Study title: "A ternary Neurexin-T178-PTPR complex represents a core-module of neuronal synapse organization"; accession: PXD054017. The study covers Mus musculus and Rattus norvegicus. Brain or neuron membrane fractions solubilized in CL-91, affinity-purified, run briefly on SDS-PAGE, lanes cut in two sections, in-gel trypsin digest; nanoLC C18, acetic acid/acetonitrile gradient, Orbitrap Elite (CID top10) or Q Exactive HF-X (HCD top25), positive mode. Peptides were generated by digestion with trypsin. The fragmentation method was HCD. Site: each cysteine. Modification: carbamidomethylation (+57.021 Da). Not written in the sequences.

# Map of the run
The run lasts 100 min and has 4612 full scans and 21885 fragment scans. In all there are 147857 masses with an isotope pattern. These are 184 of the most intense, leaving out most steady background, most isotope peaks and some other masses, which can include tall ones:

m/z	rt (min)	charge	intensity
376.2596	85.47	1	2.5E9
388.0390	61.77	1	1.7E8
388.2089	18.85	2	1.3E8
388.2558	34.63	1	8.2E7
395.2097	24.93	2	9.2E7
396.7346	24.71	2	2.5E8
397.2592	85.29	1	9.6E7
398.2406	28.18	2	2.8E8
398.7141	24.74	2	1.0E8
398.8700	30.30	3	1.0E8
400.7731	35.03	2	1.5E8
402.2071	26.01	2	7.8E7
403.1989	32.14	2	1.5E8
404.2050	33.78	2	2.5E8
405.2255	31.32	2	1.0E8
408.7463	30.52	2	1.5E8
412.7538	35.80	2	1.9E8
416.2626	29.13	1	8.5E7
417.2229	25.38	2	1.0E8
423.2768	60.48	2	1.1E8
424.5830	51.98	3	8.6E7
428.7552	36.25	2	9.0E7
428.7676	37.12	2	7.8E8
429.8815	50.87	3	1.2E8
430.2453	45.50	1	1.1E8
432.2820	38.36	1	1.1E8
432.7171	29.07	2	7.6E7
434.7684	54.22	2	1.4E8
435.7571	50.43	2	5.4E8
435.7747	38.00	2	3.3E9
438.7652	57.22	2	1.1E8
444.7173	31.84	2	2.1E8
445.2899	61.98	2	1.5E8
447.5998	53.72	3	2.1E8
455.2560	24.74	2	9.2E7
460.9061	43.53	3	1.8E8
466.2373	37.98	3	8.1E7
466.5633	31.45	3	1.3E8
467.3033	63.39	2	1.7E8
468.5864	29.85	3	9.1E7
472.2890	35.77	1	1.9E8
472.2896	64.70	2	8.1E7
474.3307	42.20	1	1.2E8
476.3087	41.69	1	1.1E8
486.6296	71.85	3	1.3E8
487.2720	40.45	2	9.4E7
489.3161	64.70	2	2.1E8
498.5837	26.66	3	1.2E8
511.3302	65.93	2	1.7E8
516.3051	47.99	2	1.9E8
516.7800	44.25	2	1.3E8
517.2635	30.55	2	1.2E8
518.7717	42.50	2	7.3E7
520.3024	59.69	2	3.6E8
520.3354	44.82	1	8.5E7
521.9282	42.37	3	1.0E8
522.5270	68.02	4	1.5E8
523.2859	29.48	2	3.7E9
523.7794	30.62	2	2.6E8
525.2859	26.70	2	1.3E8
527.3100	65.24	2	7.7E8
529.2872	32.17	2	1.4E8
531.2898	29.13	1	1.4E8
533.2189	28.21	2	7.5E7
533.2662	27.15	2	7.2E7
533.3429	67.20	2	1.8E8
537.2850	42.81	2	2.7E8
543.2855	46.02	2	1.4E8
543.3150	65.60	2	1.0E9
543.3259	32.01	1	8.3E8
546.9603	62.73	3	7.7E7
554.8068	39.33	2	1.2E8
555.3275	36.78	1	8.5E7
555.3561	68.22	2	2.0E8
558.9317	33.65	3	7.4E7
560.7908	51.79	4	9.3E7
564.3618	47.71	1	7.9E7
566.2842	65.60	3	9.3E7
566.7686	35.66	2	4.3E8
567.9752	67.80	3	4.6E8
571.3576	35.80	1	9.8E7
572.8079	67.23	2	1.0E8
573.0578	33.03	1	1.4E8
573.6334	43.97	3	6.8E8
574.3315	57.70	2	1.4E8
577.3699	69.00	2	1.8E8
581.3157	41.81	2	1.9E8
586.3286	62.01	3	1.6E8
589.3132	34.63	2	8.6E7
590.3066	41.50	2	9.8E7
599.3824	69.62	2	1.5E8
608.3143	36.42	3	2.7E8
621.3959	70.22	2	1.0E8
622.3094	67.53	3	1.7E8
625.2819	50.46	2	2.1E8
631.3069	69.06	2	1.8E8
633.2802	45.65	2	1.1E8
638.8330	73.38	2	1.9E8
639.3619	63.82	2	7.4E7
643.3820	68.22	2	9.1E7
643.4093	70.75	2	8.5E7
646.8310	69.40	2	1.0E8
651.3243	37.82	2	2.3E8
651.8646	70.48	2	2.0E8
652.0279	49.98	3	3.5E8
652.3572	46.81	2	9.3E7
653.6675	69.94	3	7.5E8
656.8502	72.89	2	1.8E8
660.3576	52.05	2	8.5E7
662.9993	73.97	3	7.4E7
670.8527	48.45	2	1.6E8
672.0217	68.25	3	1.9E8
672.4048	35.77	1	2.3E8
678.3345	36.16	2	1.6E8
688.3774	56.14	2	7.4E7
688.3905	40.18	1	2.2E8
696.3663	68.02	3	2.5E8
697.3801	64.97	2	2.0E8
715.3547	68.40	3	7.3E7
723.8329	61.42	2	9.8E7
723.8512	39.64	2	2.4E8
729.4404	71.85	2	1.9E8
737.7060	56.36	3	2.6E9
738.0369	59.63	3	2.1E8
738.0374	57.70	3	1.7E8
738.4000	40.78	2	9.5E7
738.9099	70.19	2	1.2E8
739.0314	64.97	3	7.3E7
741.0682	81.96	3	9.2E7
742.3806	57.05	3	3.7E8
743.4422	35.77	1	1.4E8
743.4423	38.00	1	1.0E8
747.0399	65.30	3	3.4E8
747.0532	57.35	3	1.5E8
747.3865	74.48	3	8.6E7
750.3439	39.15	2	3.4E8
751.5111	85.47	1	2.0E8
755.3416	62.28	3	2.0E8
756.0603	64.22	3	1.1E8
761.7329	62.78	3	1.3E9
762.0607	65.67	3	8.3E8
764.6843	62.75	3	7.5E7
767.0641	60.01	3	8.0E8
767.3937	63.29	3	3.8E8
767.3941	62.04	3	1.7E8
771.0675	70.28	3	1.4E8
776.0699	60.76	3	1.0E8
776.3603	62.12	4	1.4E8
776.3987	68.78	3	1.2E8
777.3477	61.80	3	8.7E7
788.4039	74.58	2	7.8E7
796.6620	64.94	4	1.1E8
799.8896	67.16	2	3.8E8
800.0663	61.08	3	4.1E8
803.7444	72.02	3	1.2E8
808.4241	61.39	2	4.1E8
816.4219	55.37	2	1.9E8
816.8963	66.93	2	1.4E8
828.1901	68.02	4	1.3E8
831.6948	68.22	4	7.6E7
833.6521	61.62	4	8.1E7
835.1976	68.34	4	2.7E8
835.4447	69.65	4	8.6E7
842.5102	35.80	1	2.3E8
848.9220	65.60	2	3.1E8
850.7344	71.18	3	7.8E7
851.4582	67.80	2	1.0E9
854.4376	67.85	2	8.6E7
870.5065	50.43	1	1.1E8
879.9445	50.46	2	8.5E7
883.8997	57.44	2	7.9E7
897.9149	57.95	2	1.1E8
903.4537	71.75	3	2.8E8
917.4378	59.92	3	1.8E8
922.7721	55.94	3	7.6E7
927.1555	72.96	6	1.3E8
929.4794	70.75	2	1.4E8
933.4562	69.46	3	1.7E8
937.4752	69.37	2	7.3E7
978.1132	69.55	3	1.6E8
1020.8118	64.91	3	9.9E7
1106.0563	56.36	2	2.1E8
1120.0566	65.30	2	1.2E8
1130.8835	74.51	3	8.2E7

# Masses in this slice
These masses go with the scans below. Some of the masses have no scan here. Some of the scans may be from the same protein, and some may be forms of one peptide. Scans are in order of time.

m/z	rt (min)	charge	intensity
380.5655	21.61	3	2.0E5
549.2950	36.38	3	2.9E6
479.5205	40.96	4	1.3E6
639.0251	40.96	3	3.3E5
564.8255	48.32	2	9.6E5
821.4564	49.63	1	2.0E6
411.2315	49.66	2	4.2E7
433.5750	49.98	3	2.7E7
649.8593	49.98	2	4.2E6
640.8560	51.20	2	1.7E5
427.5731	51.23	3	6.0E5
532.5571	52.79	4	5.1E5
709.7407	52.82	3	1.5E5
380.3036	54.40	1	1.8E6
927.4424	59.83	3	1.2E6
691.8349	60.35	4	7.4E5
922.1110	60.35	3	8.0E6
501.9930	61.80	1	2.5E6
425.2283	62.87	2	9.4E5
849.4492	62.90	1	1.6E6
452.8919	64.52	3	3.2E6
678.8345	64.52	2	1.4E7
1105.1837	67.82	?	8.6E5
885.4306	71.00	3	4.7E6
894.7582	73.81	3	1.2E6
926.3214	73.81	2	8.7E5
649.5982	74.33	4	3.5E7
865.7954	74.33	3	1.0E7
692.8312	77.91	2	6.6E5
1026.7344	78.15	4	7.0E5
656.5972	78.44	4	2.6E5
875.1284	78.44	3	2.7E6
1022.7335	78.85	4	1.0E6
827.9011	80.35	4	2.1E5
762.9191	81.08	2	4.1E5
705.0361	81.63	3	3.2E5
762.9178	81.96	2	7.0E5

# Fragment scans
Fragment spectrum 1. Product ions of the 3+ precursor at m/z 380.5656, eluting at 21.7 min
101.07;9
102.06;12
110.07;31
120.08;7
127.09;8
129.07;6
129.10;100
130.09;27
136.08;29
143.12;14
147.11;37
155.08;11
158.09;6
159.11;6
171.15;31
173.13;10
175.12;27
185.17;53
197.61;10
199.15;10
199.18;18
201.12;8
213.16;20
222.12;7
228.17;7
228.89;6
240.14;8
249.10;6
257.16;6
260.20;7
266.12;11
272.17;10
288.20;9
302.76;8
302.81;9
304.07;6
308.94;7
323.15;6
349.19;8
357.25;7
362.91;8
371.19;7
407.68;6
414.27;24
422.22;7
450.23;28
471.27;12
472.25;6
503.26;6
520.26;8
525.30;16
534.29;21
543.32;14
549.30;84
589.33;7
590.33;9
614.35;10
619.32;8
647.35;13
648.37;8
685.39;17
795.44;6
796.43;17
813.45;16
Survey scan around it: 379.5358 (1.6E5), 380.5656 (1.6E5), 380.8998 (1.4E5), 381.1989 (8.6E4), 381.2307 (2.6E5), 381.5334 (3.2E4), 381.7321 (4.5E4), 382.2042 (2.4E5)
Ion assignments: 147.11 is y1 | 260.20 is y2 | 357.25 is y3 | 414.27 is y4 | 543.32 is y5 | 614.35 is y6 | 685.39 is y7 | 813.45 is y8 | 471.27 is y9^2 | 199.15 is b2 | 129.10 is y1-H2O | 130.09 is y1-NH3 | 525.30 is y5-H2O | 795.44 is y8-H2O | 796.43 is y8-NH3 | 171.15 is a2 | 101.07 is Imm-Q | 102.06 is Imm-E
Candidate peptides:
#1 VVKQAAEGPLK: 99%
Source protein: Glyceraldehyde-3-phosphate dehydrogenase (Gapdh, P04797, Rattus norvegicus)

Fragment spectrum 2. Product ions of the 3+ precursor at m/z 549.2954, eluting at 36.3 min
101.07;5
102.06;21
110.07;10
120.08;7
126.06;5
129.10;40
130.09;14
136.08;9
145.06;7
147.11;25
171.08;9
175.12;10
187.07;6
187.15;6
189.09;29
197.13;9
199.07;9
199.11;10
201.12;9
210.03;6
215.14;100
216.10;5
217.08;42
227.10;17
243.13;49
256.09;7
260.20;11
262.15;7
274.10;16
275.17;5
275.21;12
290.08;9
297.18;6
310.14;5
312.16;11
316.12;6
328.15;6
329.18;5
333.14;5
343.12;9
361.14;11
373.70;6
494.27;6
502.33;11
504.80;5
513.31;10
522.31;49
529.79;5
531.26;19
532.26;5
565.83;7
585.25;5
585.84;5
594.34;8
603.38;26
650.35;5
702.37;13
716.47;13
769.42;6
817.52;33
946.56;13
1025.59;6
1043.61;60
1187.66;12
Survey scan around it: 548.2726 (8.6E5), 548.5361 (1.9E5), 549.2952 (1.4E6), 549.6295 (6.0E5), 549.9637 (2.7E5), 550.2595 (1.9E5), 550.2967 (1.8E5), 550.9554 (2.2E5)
Ion assignments: 147.11 is y1 | 275.21 is y2 | 502.33 is y4 | 603.38 is y5 | 716.47 is y6 | 817.52 is y7 | 946.56 is y8 | 1043.61 is y9 | 522.31 is y9^2 | 565.83 is y10^2 | 1187.66 is y11 | 594.34 is y11^2 | 702.37 is y13^2 | 243.13 is b2 | 129.10 is y1-H2O | 130.09 is y1-NH3 | 1025.59 is y9-H2O | 513.31 is y9-H2O^2 | 650.35 is y12-NH3^2 | 312.16 is b3-H2O | 585.25 is b6-H2O | 215.14 is a2 | 145.06 is internal GS | 187.07 is internal EG | 189.09 is internal ES-CO | 199.07 is internal ES-H2O | 199.11 is internal PE-CO | 216.10 is internal TN | 217.08 is internal ES | 227.10 is internal PE | 256.09 is internal SEG-H2O | 274.10 is internal SEG | 310.14 is internal PET-H2O | 328.15 is internal PET | 329.18 is internal LTN | 361.14 is internal SEGS | 102.06 is Imm-E
Candidate peptides:
#1 LESEGSPETLTNLKK: 99%
Source protein: Very-long-chain (3R)-3-hydroxyacyl-CoA dehydratase (Hacd3, A6J5D7, Rattus norvegicus)

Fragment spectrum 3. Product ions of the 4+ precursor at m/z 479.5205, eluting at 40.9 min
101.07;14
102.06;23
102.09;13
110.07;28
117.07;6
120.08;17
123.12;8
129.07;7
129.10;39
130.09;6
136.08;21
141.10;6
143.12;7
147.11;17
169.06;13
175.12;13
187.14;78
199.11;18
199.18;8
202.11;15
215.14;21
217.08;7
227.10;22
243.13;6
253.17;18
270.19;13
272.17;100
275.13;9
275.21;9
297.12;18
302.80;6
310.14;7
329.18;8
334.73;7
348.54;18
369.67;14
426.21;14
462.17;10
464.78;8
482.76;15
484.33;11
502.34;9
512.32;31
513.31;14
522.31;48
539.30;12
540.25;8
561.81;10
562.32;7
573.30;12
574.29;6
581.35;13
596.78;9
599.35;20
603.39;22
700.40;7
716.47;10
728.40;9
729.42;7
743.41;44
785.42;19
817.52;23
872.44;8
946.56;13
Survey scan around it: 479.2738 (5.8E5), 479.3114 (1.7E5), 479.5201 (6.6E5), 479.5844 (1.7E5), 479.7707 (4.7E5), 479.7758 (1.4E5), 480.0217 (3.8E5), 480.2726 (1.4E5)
Compared with scan 2, this peptide measures about 269.19 Da heavier. Recurring here: that scan's y1, y2, y4, y5, y6, y7, y8 and y9^2. Shifted by that mass: scan 2's b2 to 512.32 (b4 here).
Ion assignments: 147.11 is y1 | 275.21 is y2 | 502.34 is y4 | 603.39 is y5 | 716.47 is y6 | 817.52 is y7 | 946.56 is y8 | 522.31 is y9^2 | 348.54 is y9^3 | 270.19 is b2 | 512.32 is b4 | 599.35 is b5 | 728.40 is b6 | 785.42 is b7 | 872.44 is b8 | 129.10 is y1-H2O | 130.09 is y1-NH3 | 484.33 is y4-H2O | 464.78 is y8-H2O^2 | 253.17 is b2-NH3 | 581.35 is b5-H2O | 700.40 is a6 | 329.18 is internal LTN | 102.06 is Imm-E
Candidate peptides:
#1 LRLESEGSPETLTNLKK: 99%
Source protein: Very-long-chain (3R)-3-hydroxyacyl-CoA dehydratase (Hacd3, A6J5D7, Rattus norvegicus)

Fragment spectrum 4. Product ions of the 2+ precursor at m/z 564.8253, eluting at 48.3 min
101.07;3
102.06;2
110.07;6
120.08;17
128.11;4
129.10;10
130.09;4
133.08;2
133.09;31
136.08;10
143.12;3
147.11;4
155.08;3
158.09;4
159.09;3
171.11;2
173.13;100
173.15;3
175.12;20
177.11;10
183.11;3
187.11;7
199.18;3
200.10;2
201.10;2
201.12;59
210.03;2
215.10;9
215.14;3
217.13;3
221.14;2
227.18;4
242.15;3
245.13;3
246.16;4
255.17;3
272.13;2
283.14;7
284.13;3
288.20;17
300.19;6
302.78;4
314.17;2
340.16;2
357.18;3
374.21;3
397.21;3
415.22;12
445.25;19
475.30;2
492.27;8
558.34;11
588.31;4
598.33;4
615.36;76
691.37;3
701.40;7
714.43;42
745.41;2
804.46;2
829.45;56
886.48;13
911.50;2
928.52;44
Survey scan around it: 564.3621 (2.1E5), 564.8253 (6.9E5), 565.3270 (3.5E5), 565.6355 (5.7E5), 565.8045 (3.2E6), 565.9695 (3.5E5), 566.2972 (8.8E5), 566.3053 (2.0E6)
Ion assignments: 175.12 is y1 | 246.16 is y2 | 374.21 is y3 | 445.25 is y4 | 558.34 is y5 | 615.36 is y6 | 714.43 is y7 | 829.45 is y8 | 928.52 is y9 | 201.12 is b2 | 300.19 is b3 | 415.22 is b4 | 158.09 is y1-NH3 | 598.33 is y6-NH3 | 911.50 is y9-NH3 | 183.11 is b2-H2O | 397.21 is b4-H2O | 173.13 is a2 | 143.12 is internal GL-CO | 171.11 is internal GL | 187.11 is internal VD-CO | 200.10 is internal AQ | 215.10 is internal VD | 242.15 is internal GLA | 272.13 is internal DVG | 314.17 is internal VDV | 101.07 is Imm-Q
Candidate peptides:
#1 SIVDVGLAQAR: 99%
Source protein: SPRY domain containing 3 (Spryd3, E9Q9B3, Mus musculus)

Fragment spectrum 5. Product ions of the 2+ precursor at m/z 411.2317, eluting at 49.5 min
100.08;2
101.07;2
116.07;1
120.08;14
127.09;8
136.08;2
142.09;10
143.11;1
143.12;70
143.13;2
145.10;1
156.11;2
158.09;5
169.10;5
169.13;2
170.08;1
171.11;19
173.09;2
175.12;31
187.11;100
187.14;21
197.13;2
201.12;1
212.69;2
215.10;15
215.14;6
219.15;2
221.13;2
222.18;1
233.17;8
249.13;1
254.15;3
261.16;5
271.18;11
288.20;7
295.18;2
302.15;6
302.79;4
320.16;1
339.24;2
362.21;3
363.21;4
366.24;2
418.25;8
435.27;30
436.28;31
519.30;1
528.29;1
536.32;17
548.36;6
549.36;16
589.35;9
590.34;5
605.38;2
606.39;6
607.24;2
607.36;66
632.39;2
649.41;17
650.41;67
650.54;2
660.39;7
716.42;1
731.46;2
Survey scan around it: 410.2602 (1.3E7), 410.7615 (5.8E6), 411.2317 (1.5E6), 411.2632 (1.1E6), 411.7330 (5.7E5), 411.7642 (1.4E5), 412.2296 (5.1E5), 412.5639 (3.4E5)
Ion assignments: 175.12 is y1 | 288.20 is y2 | 435.27 is y3 | 536.32 is y4 | 607.36 is y5 | 215.10 is b2 | 158.09 is y1-NH3 | 271.18 is y2-NH3 | 418.25 is y3-NH3 | 519.30 is y4-NH3 | 589.35 is y5-H2O | 295.18 is y5-H2O^2 | 187.11 is a2 | 143.12 is internal VA-CO | 145.10 is internal AT-CO | 171.11 is internal VA | 173.09 is internal AT | 221.13 is internal TF-CO | 233.17 is internal FL-CO | 249.13 is internal TF | 261.16 is internal FL | 302.15 is internal ATF-H2O | 320.16 is internal ATF | 362.21 is internal TFL | 120.08 is Imm-F
Candidate peptides:
#1 DVATFLR: 99%
Source protein: Cytochrome c1, heme protein, mitochondrial (Cyc1, Q9D0M3, Mus musculus) (or a close relative)

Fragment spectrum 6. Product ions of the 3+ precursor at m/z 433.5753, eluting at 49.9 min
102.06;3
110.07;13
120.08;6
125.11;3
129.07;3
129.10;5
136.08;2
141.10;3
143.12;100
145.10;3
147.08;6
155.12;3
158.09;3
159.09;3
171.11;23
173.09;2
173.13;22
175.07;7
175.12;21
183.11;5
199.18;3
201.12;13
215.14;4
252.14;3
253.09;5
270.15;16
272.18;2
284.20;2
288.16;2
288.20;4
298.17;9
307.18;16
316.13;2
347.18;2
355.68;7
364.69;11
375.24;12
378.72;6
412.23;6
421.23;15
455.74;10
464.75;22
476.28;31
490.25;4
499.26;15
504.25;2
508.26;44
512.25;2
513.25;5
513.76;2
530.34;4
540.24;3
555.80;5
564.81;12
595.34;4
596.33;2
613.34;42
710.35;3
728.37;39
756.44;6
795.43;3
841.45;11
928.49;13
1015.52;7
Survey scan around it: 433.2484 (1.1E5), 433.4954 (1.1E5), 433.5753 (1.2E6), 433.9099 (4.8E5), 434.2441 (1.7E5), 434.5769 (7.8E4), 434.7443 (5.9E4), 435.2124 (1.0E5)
Ion assignments: 175.12 is y1 | 288.20 is y2 | 375.24 is y3 | 476.28 is y4 | 613.34 is y5 | 307.18 is y5^2 | 728.37 is y6 | 364.69 is y6^2 | 841.45 is y7 | 421.23 is y7^2 | 928.49 is y8 | 464.75 is y8^2 | 1015.52 is y9 | 508.26 is y9^2 | 564.81 is y10^2 | 171.11 is b2 | 284.20 is b3 | 158.09 is y1-NH3 | 595.34 is y5-H2O | 298.17 is y5-H2O^2 | 355.68 is y6-H2O^2 | 455.74 is y8-H2O^2 | 499.26 is y9-H2O^2 | 555.80 is y10-H2O^2 | 143.12 is a2 | 147.08 is internal SS-CO | 173.13 is internal LS-CO | 175.07 is internal SS | 183.11 is internal LS-H2O | 201.12 is internal LS | 253.09 is internal DH | 270.15 is internal LSS-H2O | 288.16 is internal LSS | 110.07 is Imm-H
Candidate peptides:
#1 GLLSSLDHTSIR: 99%
Source protein: Cytochrome c1, heme protein, mitochondrial (Cyc1, Q9D0M3, Mus musculus)

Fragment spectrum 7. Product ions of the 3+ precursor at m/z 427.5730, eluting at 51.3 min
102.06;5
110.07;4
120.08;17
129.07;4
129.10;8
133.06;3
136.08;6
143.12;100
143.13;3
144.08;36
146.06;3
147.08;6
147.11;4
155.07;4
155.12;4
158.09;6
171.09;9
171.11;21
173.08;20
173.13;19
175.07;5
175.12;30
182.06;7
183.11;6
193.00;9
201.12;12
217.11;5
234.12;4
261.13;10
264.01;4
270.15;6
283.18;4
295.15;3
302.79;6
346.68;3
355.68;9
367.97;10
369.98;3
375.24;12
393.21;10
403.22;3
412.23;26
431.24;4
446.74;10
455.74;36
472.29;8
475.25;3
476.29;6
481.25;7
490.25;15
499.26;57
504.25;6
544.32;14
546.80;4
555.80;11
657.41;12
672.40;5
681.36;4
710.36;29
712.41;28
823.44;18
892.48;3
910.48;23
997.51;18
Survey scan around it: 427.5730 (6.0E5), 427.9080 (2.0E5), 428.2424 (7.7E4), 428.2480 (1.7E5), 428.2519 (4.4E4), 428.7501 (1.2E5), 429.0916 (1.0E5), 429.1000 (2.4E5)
Against scan 6, the neutral mass is about 18.01 Da lighter. The peaks in common include that scan's b2, y1, y3 and y4. Moved by the same mass, divided by the ion's charge: that scan's y6 to 710.36, y6^2 to 355.68, y7 to 823.44, y7^2 to 412.23, y8 to 910.48.
Ion assignments: 175.12 is y1 | 375.24 is y3 | 476.29 is y4 | 710.36 is y6 | 355.68 is y6^2 | 823.44 is y7 | 412.23 is y7^2 | 910.48 is y8 | 455.74 is y8^2 | 997.51 is y9 | 499.26 is y9^2 | 555.80 is y10^2 | 171.11 is b2 | 158.09 is y1-NH3 | 346.68 is y6-H2O^2 | 446.74 is y8-H2O^2 | 490.25 is y9-H2O^2 | 546.80 is y10-H2O^2 | 143.12 is a2 | 147.08 is internal SS-CO | 173.13 is internal LS-CO | 175.07 is internal SS | 183.11 is internal LS-H2O | 201.12 is internal LS | 110.07 is Imm-H
Candidate peptides:
#1 GLLSSLD[Dehydrated]HTSIR: 85%
#2 another sequence or form: 15%
Source protein: Cytochrome c1, heme protein, mitochondrial (Cyc1, Q9D0M3, Mus musculus)

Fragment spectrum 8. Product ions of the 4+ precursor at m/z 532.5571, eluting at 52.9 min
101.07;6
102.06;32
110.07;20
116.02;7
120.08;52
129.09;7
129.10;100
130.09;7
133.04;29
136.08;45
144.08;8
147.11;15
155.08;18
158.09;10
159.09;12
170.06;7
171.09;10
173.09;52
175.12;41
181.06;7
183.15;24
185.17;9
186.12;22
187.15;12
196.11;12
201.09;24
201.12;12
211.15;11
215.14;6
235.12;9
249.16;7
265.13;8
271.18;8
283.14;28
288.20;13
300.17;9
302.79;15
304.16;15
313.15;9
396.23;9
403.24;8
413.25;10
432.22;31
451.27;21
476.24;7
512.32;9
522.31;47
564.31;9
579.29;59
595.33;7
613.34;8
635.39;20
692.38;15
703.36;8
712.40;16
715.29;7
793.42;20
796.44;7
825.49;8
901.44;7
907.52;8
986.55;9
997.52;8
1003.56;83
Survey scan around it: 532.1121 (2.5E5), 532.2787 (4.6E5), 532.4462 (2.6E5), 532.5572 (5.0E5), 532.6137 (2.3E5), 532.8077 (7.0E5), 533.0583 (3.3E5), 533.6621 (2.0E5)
Ion assignments: 175.12 is y1 | 304.16 is y2 | 432.22 is y3 | 579.29 is y4 | 692.38 is y5 | 793.42 is y6 | 1003.56 is y8 | 201.09 is b2 | 613.34 is b6 | 712.40 is b7 | 825.49 is b8 | 413.25 is b8^2 | 158.09 is y1-NH3 | 986.55 is y8-NH3 | 595.33 is b6-H2O | 173.09 is a2 | 300.17 is internal NGK | 101.07 is Imm-Q | 102.06 is Imm-E | 120.08 is Imm-F
Candidate peptides:
#1 AENGKLVINGKPITIFQER: 99%
Source protein: Glyceraldehyde-3-phosphate dehydrogenase (Gapdh, P04797, Rattus norvegicus)

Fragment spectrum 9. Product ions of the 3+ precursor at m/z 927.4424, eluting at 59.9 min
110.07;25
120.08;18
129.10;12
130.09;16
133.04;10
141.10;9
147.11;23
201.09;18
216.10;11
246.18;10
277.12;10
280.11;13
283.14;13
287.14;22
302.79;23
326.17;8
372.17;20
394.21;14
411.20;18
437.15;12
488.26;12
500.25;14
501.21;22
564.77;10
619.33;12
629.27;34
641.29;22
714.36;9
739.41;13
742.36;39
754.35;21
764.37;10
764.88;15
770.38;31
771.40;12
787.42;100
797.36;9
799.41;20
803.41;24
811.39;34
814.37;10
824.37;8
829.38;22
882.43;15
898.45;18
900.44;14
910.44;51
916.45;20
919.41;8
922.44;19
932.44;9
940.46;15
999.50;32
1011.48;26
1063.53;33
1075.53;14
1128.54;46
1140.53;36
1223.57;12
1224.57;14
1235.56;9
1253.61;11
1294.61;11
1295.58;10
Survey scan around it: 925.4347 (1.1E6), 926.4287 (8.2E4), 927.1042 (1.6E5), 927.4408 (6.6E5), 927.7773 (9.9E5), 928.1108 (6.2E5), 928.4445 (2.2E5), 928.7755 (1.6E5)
Ion assignments: no assignments
Candidate peptides: none found

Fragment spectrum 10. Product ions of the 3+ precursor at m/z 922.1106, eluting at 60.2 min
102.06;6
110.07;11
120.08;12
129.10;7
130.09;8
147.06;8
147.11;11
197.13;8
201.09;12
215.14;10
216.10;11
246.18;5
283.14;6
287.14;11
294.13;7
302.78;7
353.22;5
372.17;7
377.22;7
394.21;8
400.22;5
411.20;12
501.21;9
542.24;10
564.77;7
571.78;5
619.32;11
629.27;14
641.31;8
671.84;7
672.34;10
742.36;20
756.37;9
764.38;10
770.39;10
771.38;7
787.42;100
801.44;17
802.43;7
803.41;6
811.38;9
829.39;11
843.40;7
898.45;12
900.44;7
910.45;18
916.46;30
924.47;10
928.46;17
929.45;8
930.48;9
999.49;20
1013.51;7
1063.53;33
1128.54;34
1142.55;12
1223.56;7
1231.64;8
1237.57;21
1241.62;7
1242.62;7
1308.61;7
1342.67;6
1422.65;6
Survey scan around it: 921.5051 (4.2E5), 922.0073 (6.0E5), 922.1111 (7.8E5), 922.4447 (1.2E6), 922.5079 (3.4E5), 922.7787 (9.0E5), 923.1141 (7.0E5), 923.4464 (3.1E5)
Ion assignments: 147.11 is y1 | 246.18 is y2 | 377.22 is y3 | 619.32 is y5 | 787.42 is y7 | 394.21 is y7^2 | 916.46 is y8 | 1063.53 is y9 | 1223.56 is y10 | 372.17 is b3 | 501.21 is b4 | 629.27 is b5 | 742.36 is b6 | 843.40 is b7 | 1013.51 is b9 | 1142.55 is b10 | 571.78 is b10^2 | 771.38 is b14^2 | 129.10 is y1-H2O | 130.09 is y1-NH3 | 770.39 is y7-NH3 | 898.45 is y8-H2O | 924.47 is b8-H2O | 197.13 is internal LT-H2O | 201.09 is internal AE | 215.14 is internal LT | 216.10 is internal TN | 283.14 is internal PAN | 287.14 is internal TNA | 400.22 is internal ITNA | 411.20 is internal PANQ | 542.24 is internal PANQM | 641.31 is internal PANQMV | 102.06 is Imm-E | 110.07 is Imm-H | 120.08 is Imm-F
Candidate peptides:
#1 AYHEQLTVAEITNACFEPANQMVK: 99%
Source protein: Tubulin alpha-1C chain (Tuba1c, P68373, Mus musculus)

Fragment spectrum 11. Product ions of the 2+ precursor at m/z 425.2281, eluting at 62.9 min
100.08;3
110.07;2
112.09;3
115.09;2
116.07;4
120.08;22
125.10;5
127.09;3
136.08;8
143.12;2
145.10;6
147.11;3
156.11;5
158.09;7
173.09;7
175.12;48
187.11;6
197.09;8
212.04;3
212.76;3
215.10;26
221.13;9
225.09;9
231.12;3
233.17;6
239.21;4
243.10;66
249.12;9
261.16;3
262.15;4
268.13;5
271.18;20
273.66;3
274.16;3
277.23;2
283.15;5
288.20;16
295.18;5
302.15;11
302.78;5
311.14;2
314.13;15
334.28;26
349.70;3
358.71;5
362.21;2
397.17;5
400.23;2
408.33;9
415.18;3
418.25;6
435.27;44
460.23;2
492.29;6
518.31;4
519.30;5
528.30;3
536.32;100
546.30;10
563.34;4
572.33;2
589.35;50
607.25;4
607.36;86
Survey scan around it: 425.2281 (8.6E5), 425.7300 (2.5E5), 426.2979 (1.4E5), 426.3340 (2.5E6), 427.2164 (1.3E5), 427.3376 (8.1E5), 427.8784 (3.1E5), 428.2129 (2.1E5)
Compared with scan 5, the neutral mass is about 27.99 Da heavier. The peaks in common include that scan's y1, y2, y3, y4 and y5. Moved by the same mass: scan 5's b2 to 243.10.
Ion assignments: 175.12 is y1 | 288.20 is y2 | 435.27 is y3 | 536.32 is y4 | 607.36 is y5 | 243.10 is b2 | 314.13 is b3 | 415.18 is b4 | 158.09 is y1-NH3 | 271.18 is y2-NH3 | 418.25 is y3-NH3 | 518.31 is y4-H2O | 519.30 is y4-NH3 | 589.35 is y5-H2O | 295.18 is y5-H2O^2 | 225.09 is b2-H2O | 397.17 is b4-H2O | 215.10 is a2 | 145.10 is internal AT-CO | 173.09 is internal AT | 221.13 is internal TF-CO | 233.17 is internal FL-CO | 249.12 is internal TF | 261.16 is internal FL | 112.09 is Imm-R-NH3 | 120.08 is Imm-F
Candidate peptides:
#1 [Formyl]-DVATFLR: 90%
Source protein: Cytochrome c1, heme protein, mitochondrial (Cyc1, Q9D0M3, Mus musculus) (or a close relative)

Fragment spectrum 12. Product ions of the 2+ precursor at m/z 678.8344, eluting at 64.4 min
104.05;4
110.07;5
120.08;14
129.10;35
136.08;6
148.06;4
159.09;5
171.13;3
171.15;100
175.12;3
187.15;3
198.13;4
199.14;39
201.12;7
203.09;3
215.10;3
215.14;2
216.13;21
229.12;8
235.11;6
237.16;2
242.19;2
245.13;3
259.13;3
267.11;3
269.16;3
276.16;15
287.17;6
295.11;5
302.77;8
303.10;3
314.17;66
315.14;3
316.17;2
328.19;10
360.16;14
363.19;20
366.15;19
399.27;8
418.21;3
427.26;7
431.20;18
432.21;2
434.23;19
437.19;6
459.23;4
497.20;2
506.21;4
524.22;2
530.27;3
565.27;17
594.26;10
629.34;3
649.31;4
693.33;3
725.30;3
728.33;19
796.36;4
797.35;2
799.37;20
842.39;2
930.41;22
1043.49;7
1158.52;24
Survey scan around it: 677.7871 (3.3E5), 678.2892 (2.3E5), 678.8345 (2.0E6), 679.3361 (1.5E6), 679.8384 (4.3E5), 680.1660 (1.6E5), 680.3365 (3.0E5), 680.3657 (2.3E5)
Ion assignments: 148.06 is y1 | 276.16 is y2 | 363.19 is y3 | 434.23 is y4 | 565.27 is y5 | 728.33 is y6 | 799.37 is y7 | 930.41 is y8 | 1043.49 is y9 | 1158.52 is y10 | 199.14 is b2 | 314.17 is b3 | 427.26 is b4 | 629.34 is b6 | 259.13 is y2-NH3 | 171.15 is a2 | 198.13 is internal SK-H2O | 201.12 is internal DL-CO | 203.09 is internal MA | 215.10 is internal VD | 216.13 is internal SK | 229.12 is internal DL | 235.11 is internal AY | 245.13 is internal LM | 267.11 is internal YM-CO | 287.17 is internal ASK | 295.11 is internal YM | 316.17 is internal LMA | 328.19 is internal VDL | 360.16 is internal DLM | 366.15 is internal MAY | 418.21 is internal MASK | 431.20 is internal DLMA | 437.19 is internal AYMA | 459.23 is internal VDLM | 104.05 is Imm-M | 136.08 is Imm-Y
Candidate peptides:
#1 VVDLMAYMASKE: 99%
Source protein: Glyceraldehyde-3-phosphate dehydrogenase (Gapdh, P04797, Rattus norvegicus)

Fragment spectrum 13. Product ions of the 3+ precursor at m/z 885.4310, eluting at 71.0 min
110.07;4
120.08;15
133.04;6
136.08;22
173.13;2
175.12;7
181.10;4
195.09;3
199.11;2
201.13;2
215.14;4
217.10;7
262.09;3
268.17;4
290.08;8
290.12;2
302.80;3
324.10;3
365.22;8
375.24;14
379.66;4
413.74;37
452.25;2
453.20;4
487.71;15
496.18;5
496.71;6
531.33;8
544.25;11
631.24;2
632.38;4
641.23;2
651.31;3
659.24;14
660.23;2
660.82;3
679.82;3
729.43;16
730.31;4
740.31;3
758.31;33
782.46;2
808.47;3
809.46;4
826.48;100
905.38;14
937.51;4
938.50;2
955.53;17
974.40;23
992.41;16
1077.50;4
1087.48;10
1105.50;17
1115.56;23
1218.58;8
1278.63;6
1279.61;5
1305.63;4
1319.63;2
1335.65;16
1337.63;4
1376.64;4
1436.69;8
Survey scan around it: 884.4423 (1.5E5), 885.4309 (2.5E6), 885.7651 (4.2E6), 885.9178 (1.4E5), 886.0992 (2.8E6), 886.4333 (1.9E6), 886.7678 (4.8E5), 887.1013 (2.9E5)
Ion assignments: 175.12 is y1 | 375.24 is y3 | 531.33 is y5 | 632.38 is y6 | 729.43 is y7 | 365.22 is y7^2 | 826.48 is y8 | 413.74 is y8^2 | 955.53 is y9 | 1115.56 is y10 | 1278.63 is y11 | 1335.65 is y12 | 1436.69 is y13 | 195.09 is b2 | 496.18 is b5 | 659.24 is b6 | 758.31 is b7 | 379.66 is b7^2 | 905.38 is b8 | 453.20 is b8^2 | 992.41 is b9 | 496.71 is b9^2 | 1105.50 is b10 | 1218.58 is b11 | 1319.63 is b12 | 808.47 is y8-H2O | 809.46 is y8-NH3 | 937.51 is y9-H2O | 938.50 is y9-NH3 | 641.23 is b6-H2O | 740.31 is b7-H2O | 974.40 is b9-H2O | 487.71 is b9-H2O^2 | 1087.48 is b10-H2O | 544.25 is b10-H2O^2 | 651.31 is b12-H2O^2 | 679.82 is b13-H2O^2 | 730.31 is a7 | 1077.50 is a10 | 173.13 is internal SL-CO | 181.10 is internal PT-H2O | 199.11 is internal PT | 201.13 is internal SL | 215.14 is internal LT | 262.09 is internal CE-CO | 290.08 is internal CE | 324.10 is internal YC | 452.25 is internal PPTGV | 110.07 is Imm-H | 120.08 is Imm-F | 133.04 is Imm-C(cam) | 136.08 is Imm-Y
Candidate peptides:
#1 HGGEDYVFSLLTGYCEPPTGVSLR: 99%
Source protein: Cytochrome c1, heme protein, mitochondrial (Cyc1, Q9D0M3, Mus musculus)

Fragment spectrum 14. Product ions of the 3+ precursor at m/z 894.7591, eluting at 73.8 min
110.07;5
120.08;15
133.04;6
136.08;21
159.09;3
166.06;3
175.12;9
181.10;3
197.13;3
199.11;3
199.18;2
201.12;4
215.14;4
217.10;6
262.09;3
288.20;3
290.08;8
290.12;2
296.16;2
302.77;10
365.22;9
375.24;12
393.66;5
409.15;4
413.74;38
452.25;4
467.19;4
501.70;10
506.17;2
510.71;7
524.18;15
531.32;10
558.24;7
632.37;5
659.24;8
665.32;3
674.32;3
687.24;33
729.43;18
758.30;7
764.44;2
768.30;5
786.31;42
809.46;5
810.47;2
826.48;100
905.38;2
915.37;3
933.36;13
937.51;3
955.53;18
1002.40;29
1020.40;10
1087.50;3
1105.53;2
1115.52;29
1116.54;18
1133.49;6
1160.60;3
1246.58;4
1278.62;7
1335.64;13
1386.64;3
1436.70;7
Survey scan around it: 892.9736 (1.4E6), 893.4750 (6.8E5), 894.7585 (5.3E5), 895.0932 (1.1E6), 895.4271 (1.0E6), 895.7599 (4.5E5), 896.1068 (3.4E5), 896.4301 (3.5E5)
Against scan 13, the neutral mass is about 27.98 Da heavier. The peaks in common include that scan's y7, y7^2, y8, y8^2, y9, y11, y12 and y13. Shifted by that mass, divided by the ion's charge: scan 13's b6 to 687.24, b7 to 786.31, b7^2 to 393.66, b8^2 to 467.19, b9 to 1020.40.
Ion assignments: 175.12 is y1 | 288.20 is y2 | 375.24 is y3 | 531.32 is y5 | 632.37 is y6 | 729.43 is y7 | 365.22 is y7^2 | 826.48 is y8 | 413.74 is y8^2 | 955.53 is y9 | 1278.62 is y11 | 1335.64 is y12 | 1436.70 is y13 | 166.06 is b1 | 409.15 is b4 | 524.18 is b5 | 687.24 is b6 | 786.31 is b7 | 393.66 is b7^2 | 467.19 is b8^2 | 1020.40 is b9 | 510.71 is b9^2 | 1133.49 is b10 | 1246.58 is b11 | 674.32 is b12^2 | 809.46 is y8-NH3 | 937.51 is y9-H2O | 506.17 is b5-H2O | 768.30 is b7-H2O | 915.37 is b8-H2O | 1002.40 is b9-H2O | 501.70 is b9-H2O^2 | 558.24 is b10-H2O^2 | 665.32 is b12-H2O^2 | 1386.64 is b13-H2O | 659.24 is a6 | 181.10 is internal PT-H2O | 197.13 is internal LT-H2O | 199.11 is internal PT | 201.12 is internal SL | 215.14 is internal LT | 262.09 is internal CE-CO | 290.08 is internal CE | 296.16 is internal PPT | 452.25 is internal PPTGV | 110.07 is Imm-H | 120.08 is Imm-F | 133.04 is Imm-C(cam) | 136.08 is Imm-Y
Candidate peptides:
#1 [Formyl]-HGGEDYVFSLLTGYCEPPTGVSLR: 90%
Source protein: Cytochrome c1, heme protein, mitochondrial (Cyc1, Q9D0M3, Mus musculus)

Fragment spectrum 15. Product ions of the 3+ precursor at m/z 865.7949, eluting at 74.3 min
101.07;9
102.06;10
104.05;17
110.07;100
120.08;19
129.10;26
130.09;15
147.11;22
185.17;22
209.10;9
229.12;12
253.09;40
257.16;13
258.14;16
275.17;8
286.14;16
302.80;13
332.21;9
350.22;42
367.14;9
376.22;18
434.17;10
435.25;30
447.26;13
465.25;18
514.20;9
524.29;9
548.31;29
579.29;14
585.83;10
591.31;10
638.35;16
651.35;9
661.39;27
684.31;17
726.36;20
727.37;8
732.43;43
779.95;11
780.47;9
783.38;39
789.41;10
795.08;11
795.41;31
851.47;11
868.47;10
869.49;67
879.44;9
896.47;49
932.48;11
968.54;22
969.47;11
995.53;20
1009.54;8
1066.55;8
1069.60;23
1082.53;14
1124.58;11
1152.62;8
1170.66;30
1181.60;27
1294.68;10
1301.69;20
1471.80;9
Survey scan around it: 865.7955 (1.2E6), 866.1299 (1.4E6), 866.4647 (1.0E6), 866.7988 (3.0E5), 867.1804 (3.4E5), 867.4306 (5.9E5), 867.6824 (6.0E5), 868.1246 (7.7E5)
Ion assignments: 147.11 is y1 | 275.17 is y2 | 376.22 is y3 | 447.26 is y4 | 548.31 is y5 | 661.39 is y6 | 732.43 is y7 | 869.49 is y8 | 435.25 is y8^2 | 1069.60 is y10 | 1170.66 is y11 | 585.83 is y11^2 | 1301.69 is y12 | 651.35 is y12^2 | 1471.80 is y14 | 795.08 is y22^3 | 350.22 is b3 | 465.25 is b4 | 579.29 is b5 | 726.36 is b6 | 783.38 is b7 | 896.47 is b8 | 995.53 is b9 | 1124.58 is b10 | 1181.60 is b11 | 591.31 is b11^2 | 1294.68 is b12 | 932.48 is b17^2 | 129.10 is y1-H2O | 130.09 is y1-NH3 | 257.16 is y2-H2O | 258.14 is y2-NH3 | 332.21 is b3-H2O | 879.44 is b8-NH3 | 1066.55 is b20-NH3^2 | 185.17 is a2 | 868.47 is a8 | 209.10 is internal HA | 229.12 is internal VE | 253.09 is internal HD | 286.14 is internal VEG | 367.14 is internal HDN | 434.17 is internal DNFG | 101.07 is Imm-Q | 102.06 is Imm-E | 104.05 is Imm-M | 110.07 is Imm-H | 120.08 is Imm-F
Candidate peptides:
#1 VIHDNFGIVEGLMTTVHAITATQK: 99%
Source protein: Glyceraldehyde-3-phosphate dehydrogenase (Gapdh, P04797, Rattus norvegicus)

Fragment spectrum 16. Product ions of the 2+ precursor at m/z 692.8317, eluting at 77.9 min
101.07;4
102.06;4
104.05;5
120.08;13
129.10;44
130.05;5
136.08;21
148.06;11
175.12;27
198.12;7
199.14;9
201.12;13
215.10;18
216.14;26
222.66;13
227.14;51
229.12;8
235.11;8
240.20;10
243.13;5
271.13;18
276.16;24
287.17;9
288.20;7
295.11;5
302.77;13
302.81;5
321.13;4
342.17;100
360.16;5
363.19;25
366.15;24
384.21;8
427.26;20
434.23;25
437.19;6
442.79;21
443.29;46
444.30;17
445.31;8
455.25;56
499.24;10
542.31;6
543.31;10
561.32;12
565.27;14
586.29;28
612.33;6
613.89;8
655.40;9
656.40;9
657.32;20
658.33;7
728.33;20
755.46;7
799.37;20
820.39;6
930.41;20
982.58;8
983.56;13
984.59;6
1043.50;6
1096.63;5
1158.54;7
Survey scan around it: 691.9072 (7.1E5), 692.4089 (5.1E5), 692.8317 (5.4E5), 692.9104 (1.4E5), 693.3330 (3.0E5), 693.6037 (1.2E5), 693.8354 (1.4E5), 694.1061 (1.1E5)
Compared with scan 12, this peptide measures about 27.99 Da heavier. The peaks in common include scan 12's y2, y3, y4, y5, y6, y7, y8 and y9. Moved by the same mass: scan 12's b2 to 227.14, b3 to 342.17, b4 to 455.25.
Ion assignments: 148.06 is y1 | 276.16 is y2 | 363.19 is y3 | 434.23 is y4 | 565.27 is y5 | 728.33 is y6 | 799.37 is y7 | 930.41 is y8 | 1043.50 is y9 | 227.14 is b2 | 342.17 is b3 | 455.25 is b4 | 586.29 is b5 | 820.39 is b7 | 130.05 is y1-H2O | 199.14 is a2 | 427.26 is a4 | 198.12 is internal SK-H2O | 201.12 is internal DL-CO | 215.10 is internal VD | 216.14 is internal SK | 229.12 is internal DL | 235.11 is internal AY | 287.17 is internal ASK | 295.11 is internal YM | 360.16 is internal DLM | 366.15 is internal MAY | 437.19 is internal AYMA | 102.06 is Imm-E | 104.05 is Imm-M | 136.08 is Imm-Y
Candidate peptides:
#1 [Formyl]-VVDLMAYMASKE: 90%
Source protein: Glyceraldehyde-3-phosphate dehydrogenase (Gapdh, P04797, Rattus norvegicus)

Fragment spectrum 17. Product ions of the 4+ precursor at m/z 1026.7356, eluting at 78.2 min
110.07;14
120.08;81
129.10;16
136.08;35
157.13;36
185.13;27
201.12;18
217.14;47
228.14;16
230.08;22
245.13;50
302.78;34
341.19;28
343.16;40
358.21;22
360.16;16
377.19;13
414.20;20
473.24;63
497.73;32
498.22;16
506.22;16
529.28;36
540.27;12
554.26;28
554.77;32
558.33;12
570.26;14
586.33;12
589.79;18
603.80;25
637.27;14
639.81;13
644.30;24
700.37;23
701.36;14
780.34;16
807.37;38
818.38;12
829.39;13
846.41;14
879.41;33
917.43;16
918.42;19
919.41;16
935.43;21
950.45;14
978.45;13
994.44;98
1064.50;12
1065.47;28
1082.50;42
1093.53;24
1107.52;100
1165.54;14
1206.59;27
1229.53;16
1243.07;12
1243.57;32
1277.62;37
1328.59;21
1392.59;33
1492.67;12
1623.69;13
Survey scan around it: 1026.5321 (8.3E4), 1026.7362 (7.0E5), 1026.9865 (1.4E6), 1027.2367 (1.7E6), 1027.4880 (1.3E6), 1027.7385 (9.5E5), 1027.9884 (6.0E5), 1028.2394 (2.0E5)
Ion assignments: 341.19 is y3 | 529.28 is y5 | 644.30 is y6 | 807.37 is y7 | 935.43 is y8 | 1082.50 is y9 | 1229.53 is y10 | 1392.59 is y11 | 1243.07 is y20^2 | 377.19 is b4 | 780.34 is b7 | 879.41 is b8 | 994.44 is b9 | 497.73 is b9^2 | 1107.52 is b10 | 554.26 is b10^2 | 1206.59 is b11 | 603.80 is b11^2 | 1277.62 is b12 | 129.10 is y1-H2O | 1064.50 is y9-H2O | 1065.47 is y9-NH3 | 1165.54 is y10-CH4SO | 157.13 is internal AI-CO | 185.13 is internal AI | 217.14 is internal PF-CO | 228.14 is internal IN | 230.08 is internal ND | 245.13 is internal PF | 343.16 is internal IND | 358.21 is internal PFI | 360.16 is internal DPF | 414.20 is internal AIND | 473.24 is internal DPFI | 506.22 is internal DLNY | 586.33 is internal PFIDL | 700.37 is internal PFIDLN | 110.07 is Imm-H | 120.08 is Imm-F | 136.08 is Imm-Y | 554.77 is b10^2 13C | 1243.57 is y20^2 13C
Candidate peptides:
#1 AAFSCDKVDIVAINDPFIDLNYMVYM[Oxidation]FQYDSTHGK: 90%
Source protein: Glyceraldehyde-3-phosphate dehydrogenase (Gapdh, P04797, Rattus norvegicus)

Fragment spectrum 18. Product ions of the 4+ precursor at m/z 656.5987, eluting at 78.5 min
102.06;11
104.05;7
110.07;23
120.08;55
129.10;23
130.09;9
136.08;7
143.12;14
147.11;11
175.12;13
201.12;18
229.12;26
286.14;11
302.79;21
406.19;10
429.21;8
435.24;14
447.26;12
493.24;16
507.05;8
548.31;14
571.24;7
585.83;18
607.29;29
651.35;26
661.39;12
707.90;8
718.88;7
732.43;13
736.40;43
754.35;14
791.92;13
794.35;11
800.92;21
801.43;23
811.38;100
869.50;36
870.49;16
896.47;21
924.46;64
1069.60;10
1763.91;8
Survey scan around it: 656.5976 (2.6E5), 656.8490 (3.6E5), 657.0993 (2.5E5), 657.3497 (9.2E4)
Compared with scan 15, the neutral mass is about 28.00 Da heavier. The peaks in common include scan 15's y5, y6, y7, y8, y8^2, y10, y11^2 and y12^2. Shifted by that mass: scan 15's b4 to 493.24, b5 to 607.29, b6 to 754.35, b7 to 811.38, b8 to 924.46.
Ion assignments: 147.11 is y1 | 447.26 is y4 | 548.31 is y5 | 661.39 is y6 | 732.43 is y7 | 869.50 is y8 | 435.24 is y8^2 | 1069.60 is y10 | 585.83 is y11^2 | 651.35 is y12^2 | 707.90 is y13^2 | 736.40 is y14^2 | 800.92 is y15^2 | 493.24 is b4 | 607.29 is b5 | 754.35 is b6 | 811.38 is b7 | 406.19 is b7^2 | 924.46 is b8 | 129.10 is y1-H2O | 130.09 is y1-NH3 | 791.92 is y15-H2O^2 | 794.35 is b7-NH3 | 896.47 is a8 | 201.12 is internal TV | 229.12 is internal VE | 286.14 is internal VEG | 102.06 is Imm-E | 104.05 is Imm-M | 110.07 is Imm-H | 120.08 is Imm-F | 801.43 is y15^2 13C
Candidate peptides:
#1 [Formyl]-VIHDNFGIVEGLMTTVHAITATQK: 90%
Source protein: Glyceraldehyde-3-phosphate dehydrogenase (Gapdh, P04797, Rattus norvegicus)

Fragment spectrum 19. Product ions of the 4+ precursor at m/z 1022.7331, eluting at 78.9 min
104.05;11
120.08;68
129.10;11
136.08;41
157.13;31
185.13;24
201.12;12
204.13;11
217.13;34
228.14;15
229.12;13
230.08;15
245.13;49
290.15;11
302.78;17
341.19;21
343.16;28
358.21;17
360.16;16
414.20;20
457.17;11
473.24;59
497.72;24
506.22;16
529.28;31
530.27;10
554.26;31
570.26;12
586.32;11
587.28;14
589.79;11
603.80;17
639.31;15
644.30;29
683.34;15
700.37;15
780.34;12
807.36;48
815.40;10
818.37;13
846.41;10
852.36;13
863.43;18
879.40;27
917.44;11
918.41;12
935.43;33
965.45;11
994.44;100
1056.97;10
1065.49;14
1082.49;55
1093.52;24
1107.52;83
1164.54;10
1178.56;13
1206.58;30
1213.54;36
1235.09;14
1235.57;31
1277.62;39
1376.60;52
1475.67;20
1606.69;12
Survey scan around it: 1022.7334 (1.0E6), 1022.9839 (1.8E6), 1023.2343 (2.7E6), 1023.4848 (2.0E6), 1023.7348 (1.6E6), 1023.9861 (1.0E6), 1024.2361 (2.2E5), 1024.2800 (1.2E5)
Compared with scan 17, the neutral mass is about 16.01 Da lighter. The peaks in common include scan 17's b11^2, b12, y3, y5, y6, y7, y8 and y9. Shifted by that mass: that scan's y10 to 1213.54, y11 to 1376.60.
Ion assignments: 204.13 is y2 | 341.19 is y3 | 529.28 is y5 | 644.30 is y6 | 807.36 is y7 | 935.43 is y8 | 1082.49 is y9 | 1213.54 is y10 | 1376.60 is y11 | 1475.67 is y12 | 1606.69 is y13 | 290.15 is b3 | 780.34 is b7 | 879.40 is b8 | 994.44 is b9 | 497.72 is b9^2 | 1107.52 is b10 | 554.26 is b10^2 | 1206.58 is b11 | 603.80 is b11^2 | 1277.62 is b12 | 639.31 is b12^2 | 129.10 is y1-H2O | 157.13 is internal AI-CO | 185.13 is internal AI | 201.12 is internal DI-CO | 217.13 is internal PF-CO | 228.14 is internal IN | 229.12 is internal DI | 230.08 is internal ND | 245.13 is internal PF | 343.16 is internal IND | 358.21 is internal PFI | 360.16 is internal DPF | 414.20 is internal AIND | 473.24 is internal DPFI | 506.22 is internal DLNY | 586.32 is internal PFIDL | 700.37 is internal PFIDLN | 104.05 is Imm-M | 120.08 is Imm-F | 136.08 is Imm-Y
Candidate peptides:
#1 AAFSCDKVDIVAINDPFIDLNYMVYMFQYDSTHGK: 99%
Source protein: Glyceraldehyde-3-phosphate dehydrogenase (Gapdh, P04797, Rattus norvegicus)

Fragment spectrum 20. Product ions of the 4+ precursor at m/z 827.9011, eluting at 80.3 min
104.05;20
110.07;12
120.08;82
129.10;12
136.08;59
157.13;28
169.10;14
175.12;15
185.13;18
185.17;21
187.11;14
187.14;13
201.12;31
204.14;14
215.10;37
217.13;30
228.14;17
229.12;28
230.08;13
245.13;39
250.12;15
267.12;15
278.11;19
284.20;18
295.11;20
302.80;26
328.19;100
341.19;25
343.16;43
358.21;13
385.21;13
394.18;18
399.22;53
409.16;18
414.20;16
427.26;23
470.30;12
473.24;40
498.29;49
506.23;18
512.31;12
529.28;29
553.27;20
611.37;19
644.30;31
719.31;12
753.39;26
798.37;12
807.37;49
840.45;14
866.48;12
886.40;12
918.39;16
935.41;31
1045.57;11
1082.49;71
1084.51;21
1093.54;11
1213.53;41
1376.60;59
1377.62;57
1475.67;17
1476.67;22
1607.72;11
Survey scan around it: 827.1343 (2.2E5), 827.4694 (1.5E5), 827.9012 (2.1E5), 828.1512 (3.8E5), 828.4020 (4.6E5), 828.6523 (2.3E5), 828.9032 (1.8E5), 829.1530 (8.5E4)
Relative to scan 19, this peptide measures about 779.33 Da lighter. The peaks in common include that scan's y3, y5, y6, y7, y9, y10, y11 and y12. Moved by the same mass: that scan's b9 to 215.10 (b2 here), b10 to 328.19 (b3 here), b11 to 427.26 (b4 here), b12 to 498.29 (b5 here).
Ion assignments: 204.14 is y2 | 341.19 is y3 | 529.28 is y5 | 644.30 is y6 | 807.37 is y7 | 1082.49 is y9 | 1213.53 is y10 | 1376.60 is y11 | 1475.67 is y12 | 215.10 is b2 | 328.19 is b3 | 427.26 is b4 | 498.29 is b5 | 840.45 is b8 | 129.10 is y1-H2O | 187.11 is a2 | 470.30 is a5 | 157.13 is internal AI-CO | 185.13 is internal AI | 201.12 is internal DI-CO | 217.13 is internal PF-CO | 228.14 is internal IN | 229.12 is internal DI | 230.08 is internal ND | 245.13 is internal PF | 250.12 is internal NY-CO | 267.12 is internal YM-CO | 278.11 is internal NY | 284.20 is internal IVA | 295.11 is internal YM | 343.16 is internal IND | 358.21 is internal PFI | 394.18 is internal YMV | 399.22 is internal DIVA | 409.16 is internal NYM | 414.20 is internal AIND | 473.24 is internal DPFI | 506.23 is internal DLNY | 104.05 is Imm-M | 110.07 is Imm-H | 120.08 is Imm-F | 136.08 is Imm-Y | 1476.67 is y12 13C
Candidate peptides:
#1 VDIVAINDPFIDLNYMVYMFQYDSTHGK: 99%
Source protein: Glyceraldehyde-3-phosphate dehydrogenase (Gapdh, P04797, Rattus norvegicus)

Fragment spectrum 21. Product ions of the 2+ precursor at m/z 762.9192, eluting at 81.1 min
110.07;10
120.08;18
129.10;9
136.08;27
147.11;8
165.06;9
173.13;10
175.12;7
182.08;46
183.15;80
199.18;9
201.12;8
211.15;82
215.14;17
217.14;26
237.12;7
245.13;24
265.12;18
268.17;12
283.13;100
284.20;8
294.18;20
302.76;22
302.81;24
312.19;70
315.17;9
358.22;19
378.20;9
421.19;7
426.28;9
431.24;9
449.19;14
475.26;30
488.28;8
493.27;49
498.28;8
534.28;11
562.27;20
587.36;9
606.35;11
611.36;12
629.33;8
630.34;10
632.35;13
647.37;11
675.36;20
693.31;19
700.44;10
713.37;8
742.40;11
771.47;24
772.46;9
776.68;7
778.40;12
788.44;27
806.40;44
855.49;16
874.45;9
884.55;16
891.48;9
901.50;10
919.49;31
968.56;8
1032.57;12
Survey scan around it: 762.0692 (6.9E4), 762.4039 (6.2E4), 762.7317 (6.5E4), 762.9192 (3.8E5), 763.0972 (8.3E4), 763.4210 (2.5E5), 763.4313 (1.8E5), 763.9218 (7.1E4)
Ion assignments: 182.08 is y1 | 283.13 is y2 | 493.27 is y4 | 606.35 is y5 | 245.13 is b2 | 358.22 is b3 | 693.31 is b6 | 806.40 is b7 | 919.49 is b8 | 1032.57 is b9 | 265.12 is y2-H2O | 378.20 is y3-H2O | 475.26 is y4-H2O | 742.40 is b7-CH4SO | 855.49 is b8-CH4SO | 217.14 is a2 | 284.20 is internal GLL | 294.18 is internal PLT-H2O | 312.19 is internal PLT | 431.24 is internal M[Oxidation]GLL | 449.19 is internal LMM[Oxidation]G | 136.08 is Imm-Y
Candidate peptides:
#1 MLLMM[Oxidation]GLLLPLTY: 60%
#2 MLLM[Oxidation]MGLLLPLTY: 35%
Source protein: Cytochrome c1, heme protein, mitochondrial (Cyc1, Q9D0M3, Mus musculus)

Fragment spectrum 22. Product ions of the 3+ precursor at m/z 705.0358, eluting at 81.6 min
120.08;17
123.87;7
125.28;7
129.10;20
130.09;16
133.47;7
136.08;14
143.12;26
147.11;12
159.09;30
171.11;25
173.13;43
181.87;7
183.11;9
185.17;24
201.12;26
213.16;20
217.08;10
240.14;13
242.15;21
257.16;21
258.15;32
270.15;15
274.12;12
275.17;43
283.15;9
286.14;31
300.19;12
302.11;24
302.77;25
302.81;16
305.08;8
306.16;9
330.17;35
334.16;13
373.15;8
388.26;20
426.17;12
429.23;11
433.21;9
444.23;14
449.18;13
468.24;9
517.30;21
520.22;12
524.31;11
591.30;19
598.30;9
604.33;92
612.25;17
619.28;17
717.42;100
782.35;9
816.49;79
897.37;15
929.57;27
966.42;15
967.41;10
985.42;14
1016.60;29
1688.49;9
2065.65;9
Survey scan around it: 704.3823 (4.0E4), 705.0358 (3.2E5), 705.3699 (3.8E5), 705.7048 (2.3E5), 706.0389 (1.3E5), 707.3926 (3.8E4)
Ion assignments: 147.11 is y1 | 275.17 is y2 | 388.26 is y3 | 517.30 is y4 | 604.33 is y5 | 717.42 is y6 | 816.49 is y7 | 929.57 is y8 | 1016.60 is y9 | 171.11 is b2 | 286.14 is b3 | 782.35 is b6 | 129.10 is y1-H2O | 130.09 is y1-NH3 | 257.16 is y2-H2O | 143.12 is a2 | 258.15 is a3 | 173.13 is internal SI-CO | 183.11 is internal SI-H2O | 185.17 is internal IV-CO | 201.12 is internal SI | 213.16 is internal IV | 217.08 is internal SE | 242.15 is internal IQ | 274.12 is internal DW-CO | 300.19 is internal SIV | 302.11 is internal DW | 330.17 is internal LSE | 334.16 is internal WF | 373.15 is internal ADW | 426.17 is internal FYD | 429.23 is internal VLSE | 449.18 is internal DWF | 520.22 is internal ADWF | 612.25 is internal DWFY | 120.08 is Imm-F | 136.08 is Imm-Y | 159.09 is Imm-W
Candidate peptides:
#1 VADWFYDSISIVLSEIQK: 99%
Source protein: Nucleotidyltransferase MB21D2 (Mb21d2, D4ACS3, Rattus norvegicus)

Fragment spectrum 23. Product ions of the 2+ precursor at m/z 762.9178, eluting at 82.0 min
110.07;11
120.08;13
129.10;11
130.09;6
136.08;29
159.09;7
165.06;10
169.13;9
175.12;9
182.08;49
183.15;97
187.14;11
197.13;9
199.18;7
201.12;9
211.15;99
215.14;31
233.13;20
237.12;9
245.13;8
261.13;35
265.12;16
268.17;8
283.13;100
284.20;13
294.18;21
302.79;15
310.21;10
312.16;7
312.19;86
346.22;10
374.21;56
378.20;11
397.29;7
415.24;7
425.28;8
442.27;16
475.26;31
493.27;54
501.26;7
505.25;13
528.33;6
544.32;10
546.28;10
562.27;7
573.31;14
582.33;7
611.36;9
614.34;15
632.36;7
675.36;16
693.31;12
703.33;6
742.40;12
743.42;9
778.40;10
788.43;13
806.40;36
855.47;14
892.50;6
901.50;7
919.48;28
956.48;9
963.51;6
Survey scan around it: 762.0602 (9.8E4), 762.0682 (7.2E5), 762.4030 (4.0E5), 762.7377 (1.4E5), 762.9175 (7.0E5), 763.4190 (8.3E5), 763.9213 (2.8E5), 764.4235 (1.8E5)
Ion assignments: 182.08 is y1 | 283.13 is y2 | 493.27 is y4 | 261.13 is b2 | 374.21 is b3 | 505.25 is b4 | 693.31 is b6 | 806.40 is b7 | 919.48 is b8 | 265.12 is y2-H2O | 378.20 is y3-H2O | 475.26 is y4-H2O | 197.13 is b2-CH4SO | 310.21 is b3-CH4SO | 742.40 is b7-CH4SO | 233.13 is a2 | 346.22 is a3 | 778.40 is a7 | 284.20 is internal GLL | 294.18 is internal PLT-H2O | 312.19 is internal PLT | 415.24 is internal MGLL | 425.28 is internal LPLT | 136.08 is Imm-Y
Candidate peptides:
#1 M[Oxidation]LLMMGLLLPLTY: 98%
Source protein: Cytochrome c1, heme protein, mitochondrial (Cyc1, Q9D0M3, Mus musculus)

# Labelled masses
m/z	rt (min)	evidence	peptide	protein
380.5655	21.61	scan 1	VVKQAAEGPLK	Gapdh
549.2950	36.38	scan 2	LESEGSPETLTNLKK	Hacd3
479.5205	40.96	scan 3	LRLESEGSPETLTNLKK	Hacd3
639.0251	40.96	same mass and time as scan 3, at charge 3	LRLESEGSPETLTNLKK	Hacd3
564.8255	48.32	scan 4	SIVDVGLAQAR	Spryd3
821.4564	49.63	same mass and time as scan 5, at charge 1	DVATFLR	Cyc1 (or a close relative)
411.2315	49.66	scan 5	DVATFLR	Cyc1 (or a close relative)
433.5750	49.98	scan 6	GLLSSLDHTSIR	Cyc1
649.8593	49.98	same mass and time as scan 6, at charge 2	GLLSSLDHTSIR	Cyc1
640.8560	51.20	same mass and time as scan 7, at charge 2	GLLSSLD[Dehydrated]HTSIR	Cyc1
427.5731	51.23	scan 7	GLLSSLD[Dehydrated]HTSIR	Cyc1
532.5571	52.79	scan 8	AENGKLVINGKPITIFQER	Gapdh
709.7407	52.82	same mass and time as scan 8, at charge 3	AENGKLVINGKPITIFQER	Gapdh
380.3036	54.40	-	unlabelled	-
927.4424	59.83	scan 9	unlabelled	-
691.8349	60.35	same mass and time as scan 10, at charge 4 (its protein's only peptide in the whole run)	AYHEQLTVAEITNACFEPANQMVK	Tuba1c (rests on one peptide)
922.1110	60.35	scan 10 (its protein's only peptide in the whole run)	AYHEQLTVAEITNACFEPANQMVK	Tuba1c (rests on one peptide)
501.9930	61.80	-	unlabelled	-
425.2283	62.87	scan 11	[Formyl]-DVATFLR	Cyc1 (or a close relative)
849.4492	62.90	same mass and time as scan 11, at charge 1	[Formyl]-DVATFLR	Cyc1 (or a close relative)
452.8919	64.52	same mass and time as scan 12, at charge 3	VVDLMAYMASKE	Gapdh
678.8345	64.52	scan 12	VVDLMAYMASKE	Gapdh
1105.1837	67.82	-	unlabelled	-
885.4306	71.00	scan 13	HGGEDYVFSLLTGYCEPPTGVSLR	Cyc1
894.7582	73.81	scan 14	[Formyl]-HGGEDYVFSLLTGYCEPPTGVSLR	Cyc1
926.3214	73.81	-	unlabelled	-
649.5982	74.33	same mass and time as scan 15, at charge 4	VIHDNFGIVEGLMTTVHAITATQK	Gapdh
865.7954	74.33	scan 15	VIHDNFGIVEGLMTTVHAITATQK	Gapdh
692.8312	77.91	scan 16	[Formyl]-VVDLMAYMASKE	Gapdh
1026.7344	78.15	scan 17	AAFSCDKVDIVAINDPFIDLNYMVYM[Oxidation]FQYDSTHGK	Gapdh
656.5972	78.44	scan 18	[Formyl]-VIHDNFGIVEGLMTTVHAITATQK	Gapdh
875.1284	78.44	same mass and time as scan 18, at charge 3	[Formyl]-VIHDNFGIVEGLMTTVHAITATQK	Gapdh
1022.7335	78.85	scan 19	AAFSCDKVDIVAINDPFIDLNYMVYMFQYDSTHGK	Gapdh
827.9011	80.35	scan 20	VDIVAINDPFIDLNYMVYMFQYDSTHGK	Gapdh
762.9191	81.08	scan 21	MLLMM[Oxidation]GLLLPLTY (site uncertain)	Cyc1
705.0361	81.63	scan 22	VADWFYDSISIVLSEIQK	Mb21d2
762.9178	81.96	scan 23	M[Oxidation]LLMMGLLLPLTY	Cyc1

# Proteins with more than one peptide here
- Scans 1, 8, 12, 15, 16, 17, 18, 19 and 20: 6 peptides of Glyceraldehyde-3-phosphate dehydrogenase (Gapdh, P04797, Rattus norvegicus). These scans cover residues 19-53, 60-78, 161-184, 259-269 and 322-333 of its 333 residues.
- Scans 2 and 3: 2 peptides of Very-long-chain (3R)-3-hydroxyacyl-CoA dehydratase (Hacd3, A6J5D7, Rattus norvegicus). These scans cover residues 131-147 of its 362 residues.
- Scans 5, 6, 7, 11, 13, 14, 21 and 23: 4 peptides of Cytochrome c1, heme protein, mitochondrial (Cyc1, Q9D0M3, Mus musculus). These scans cover residues 100-111, 205-228, 269-275 and 292-304 of its 325 residues. 1 of the peptides could also come from a close relative.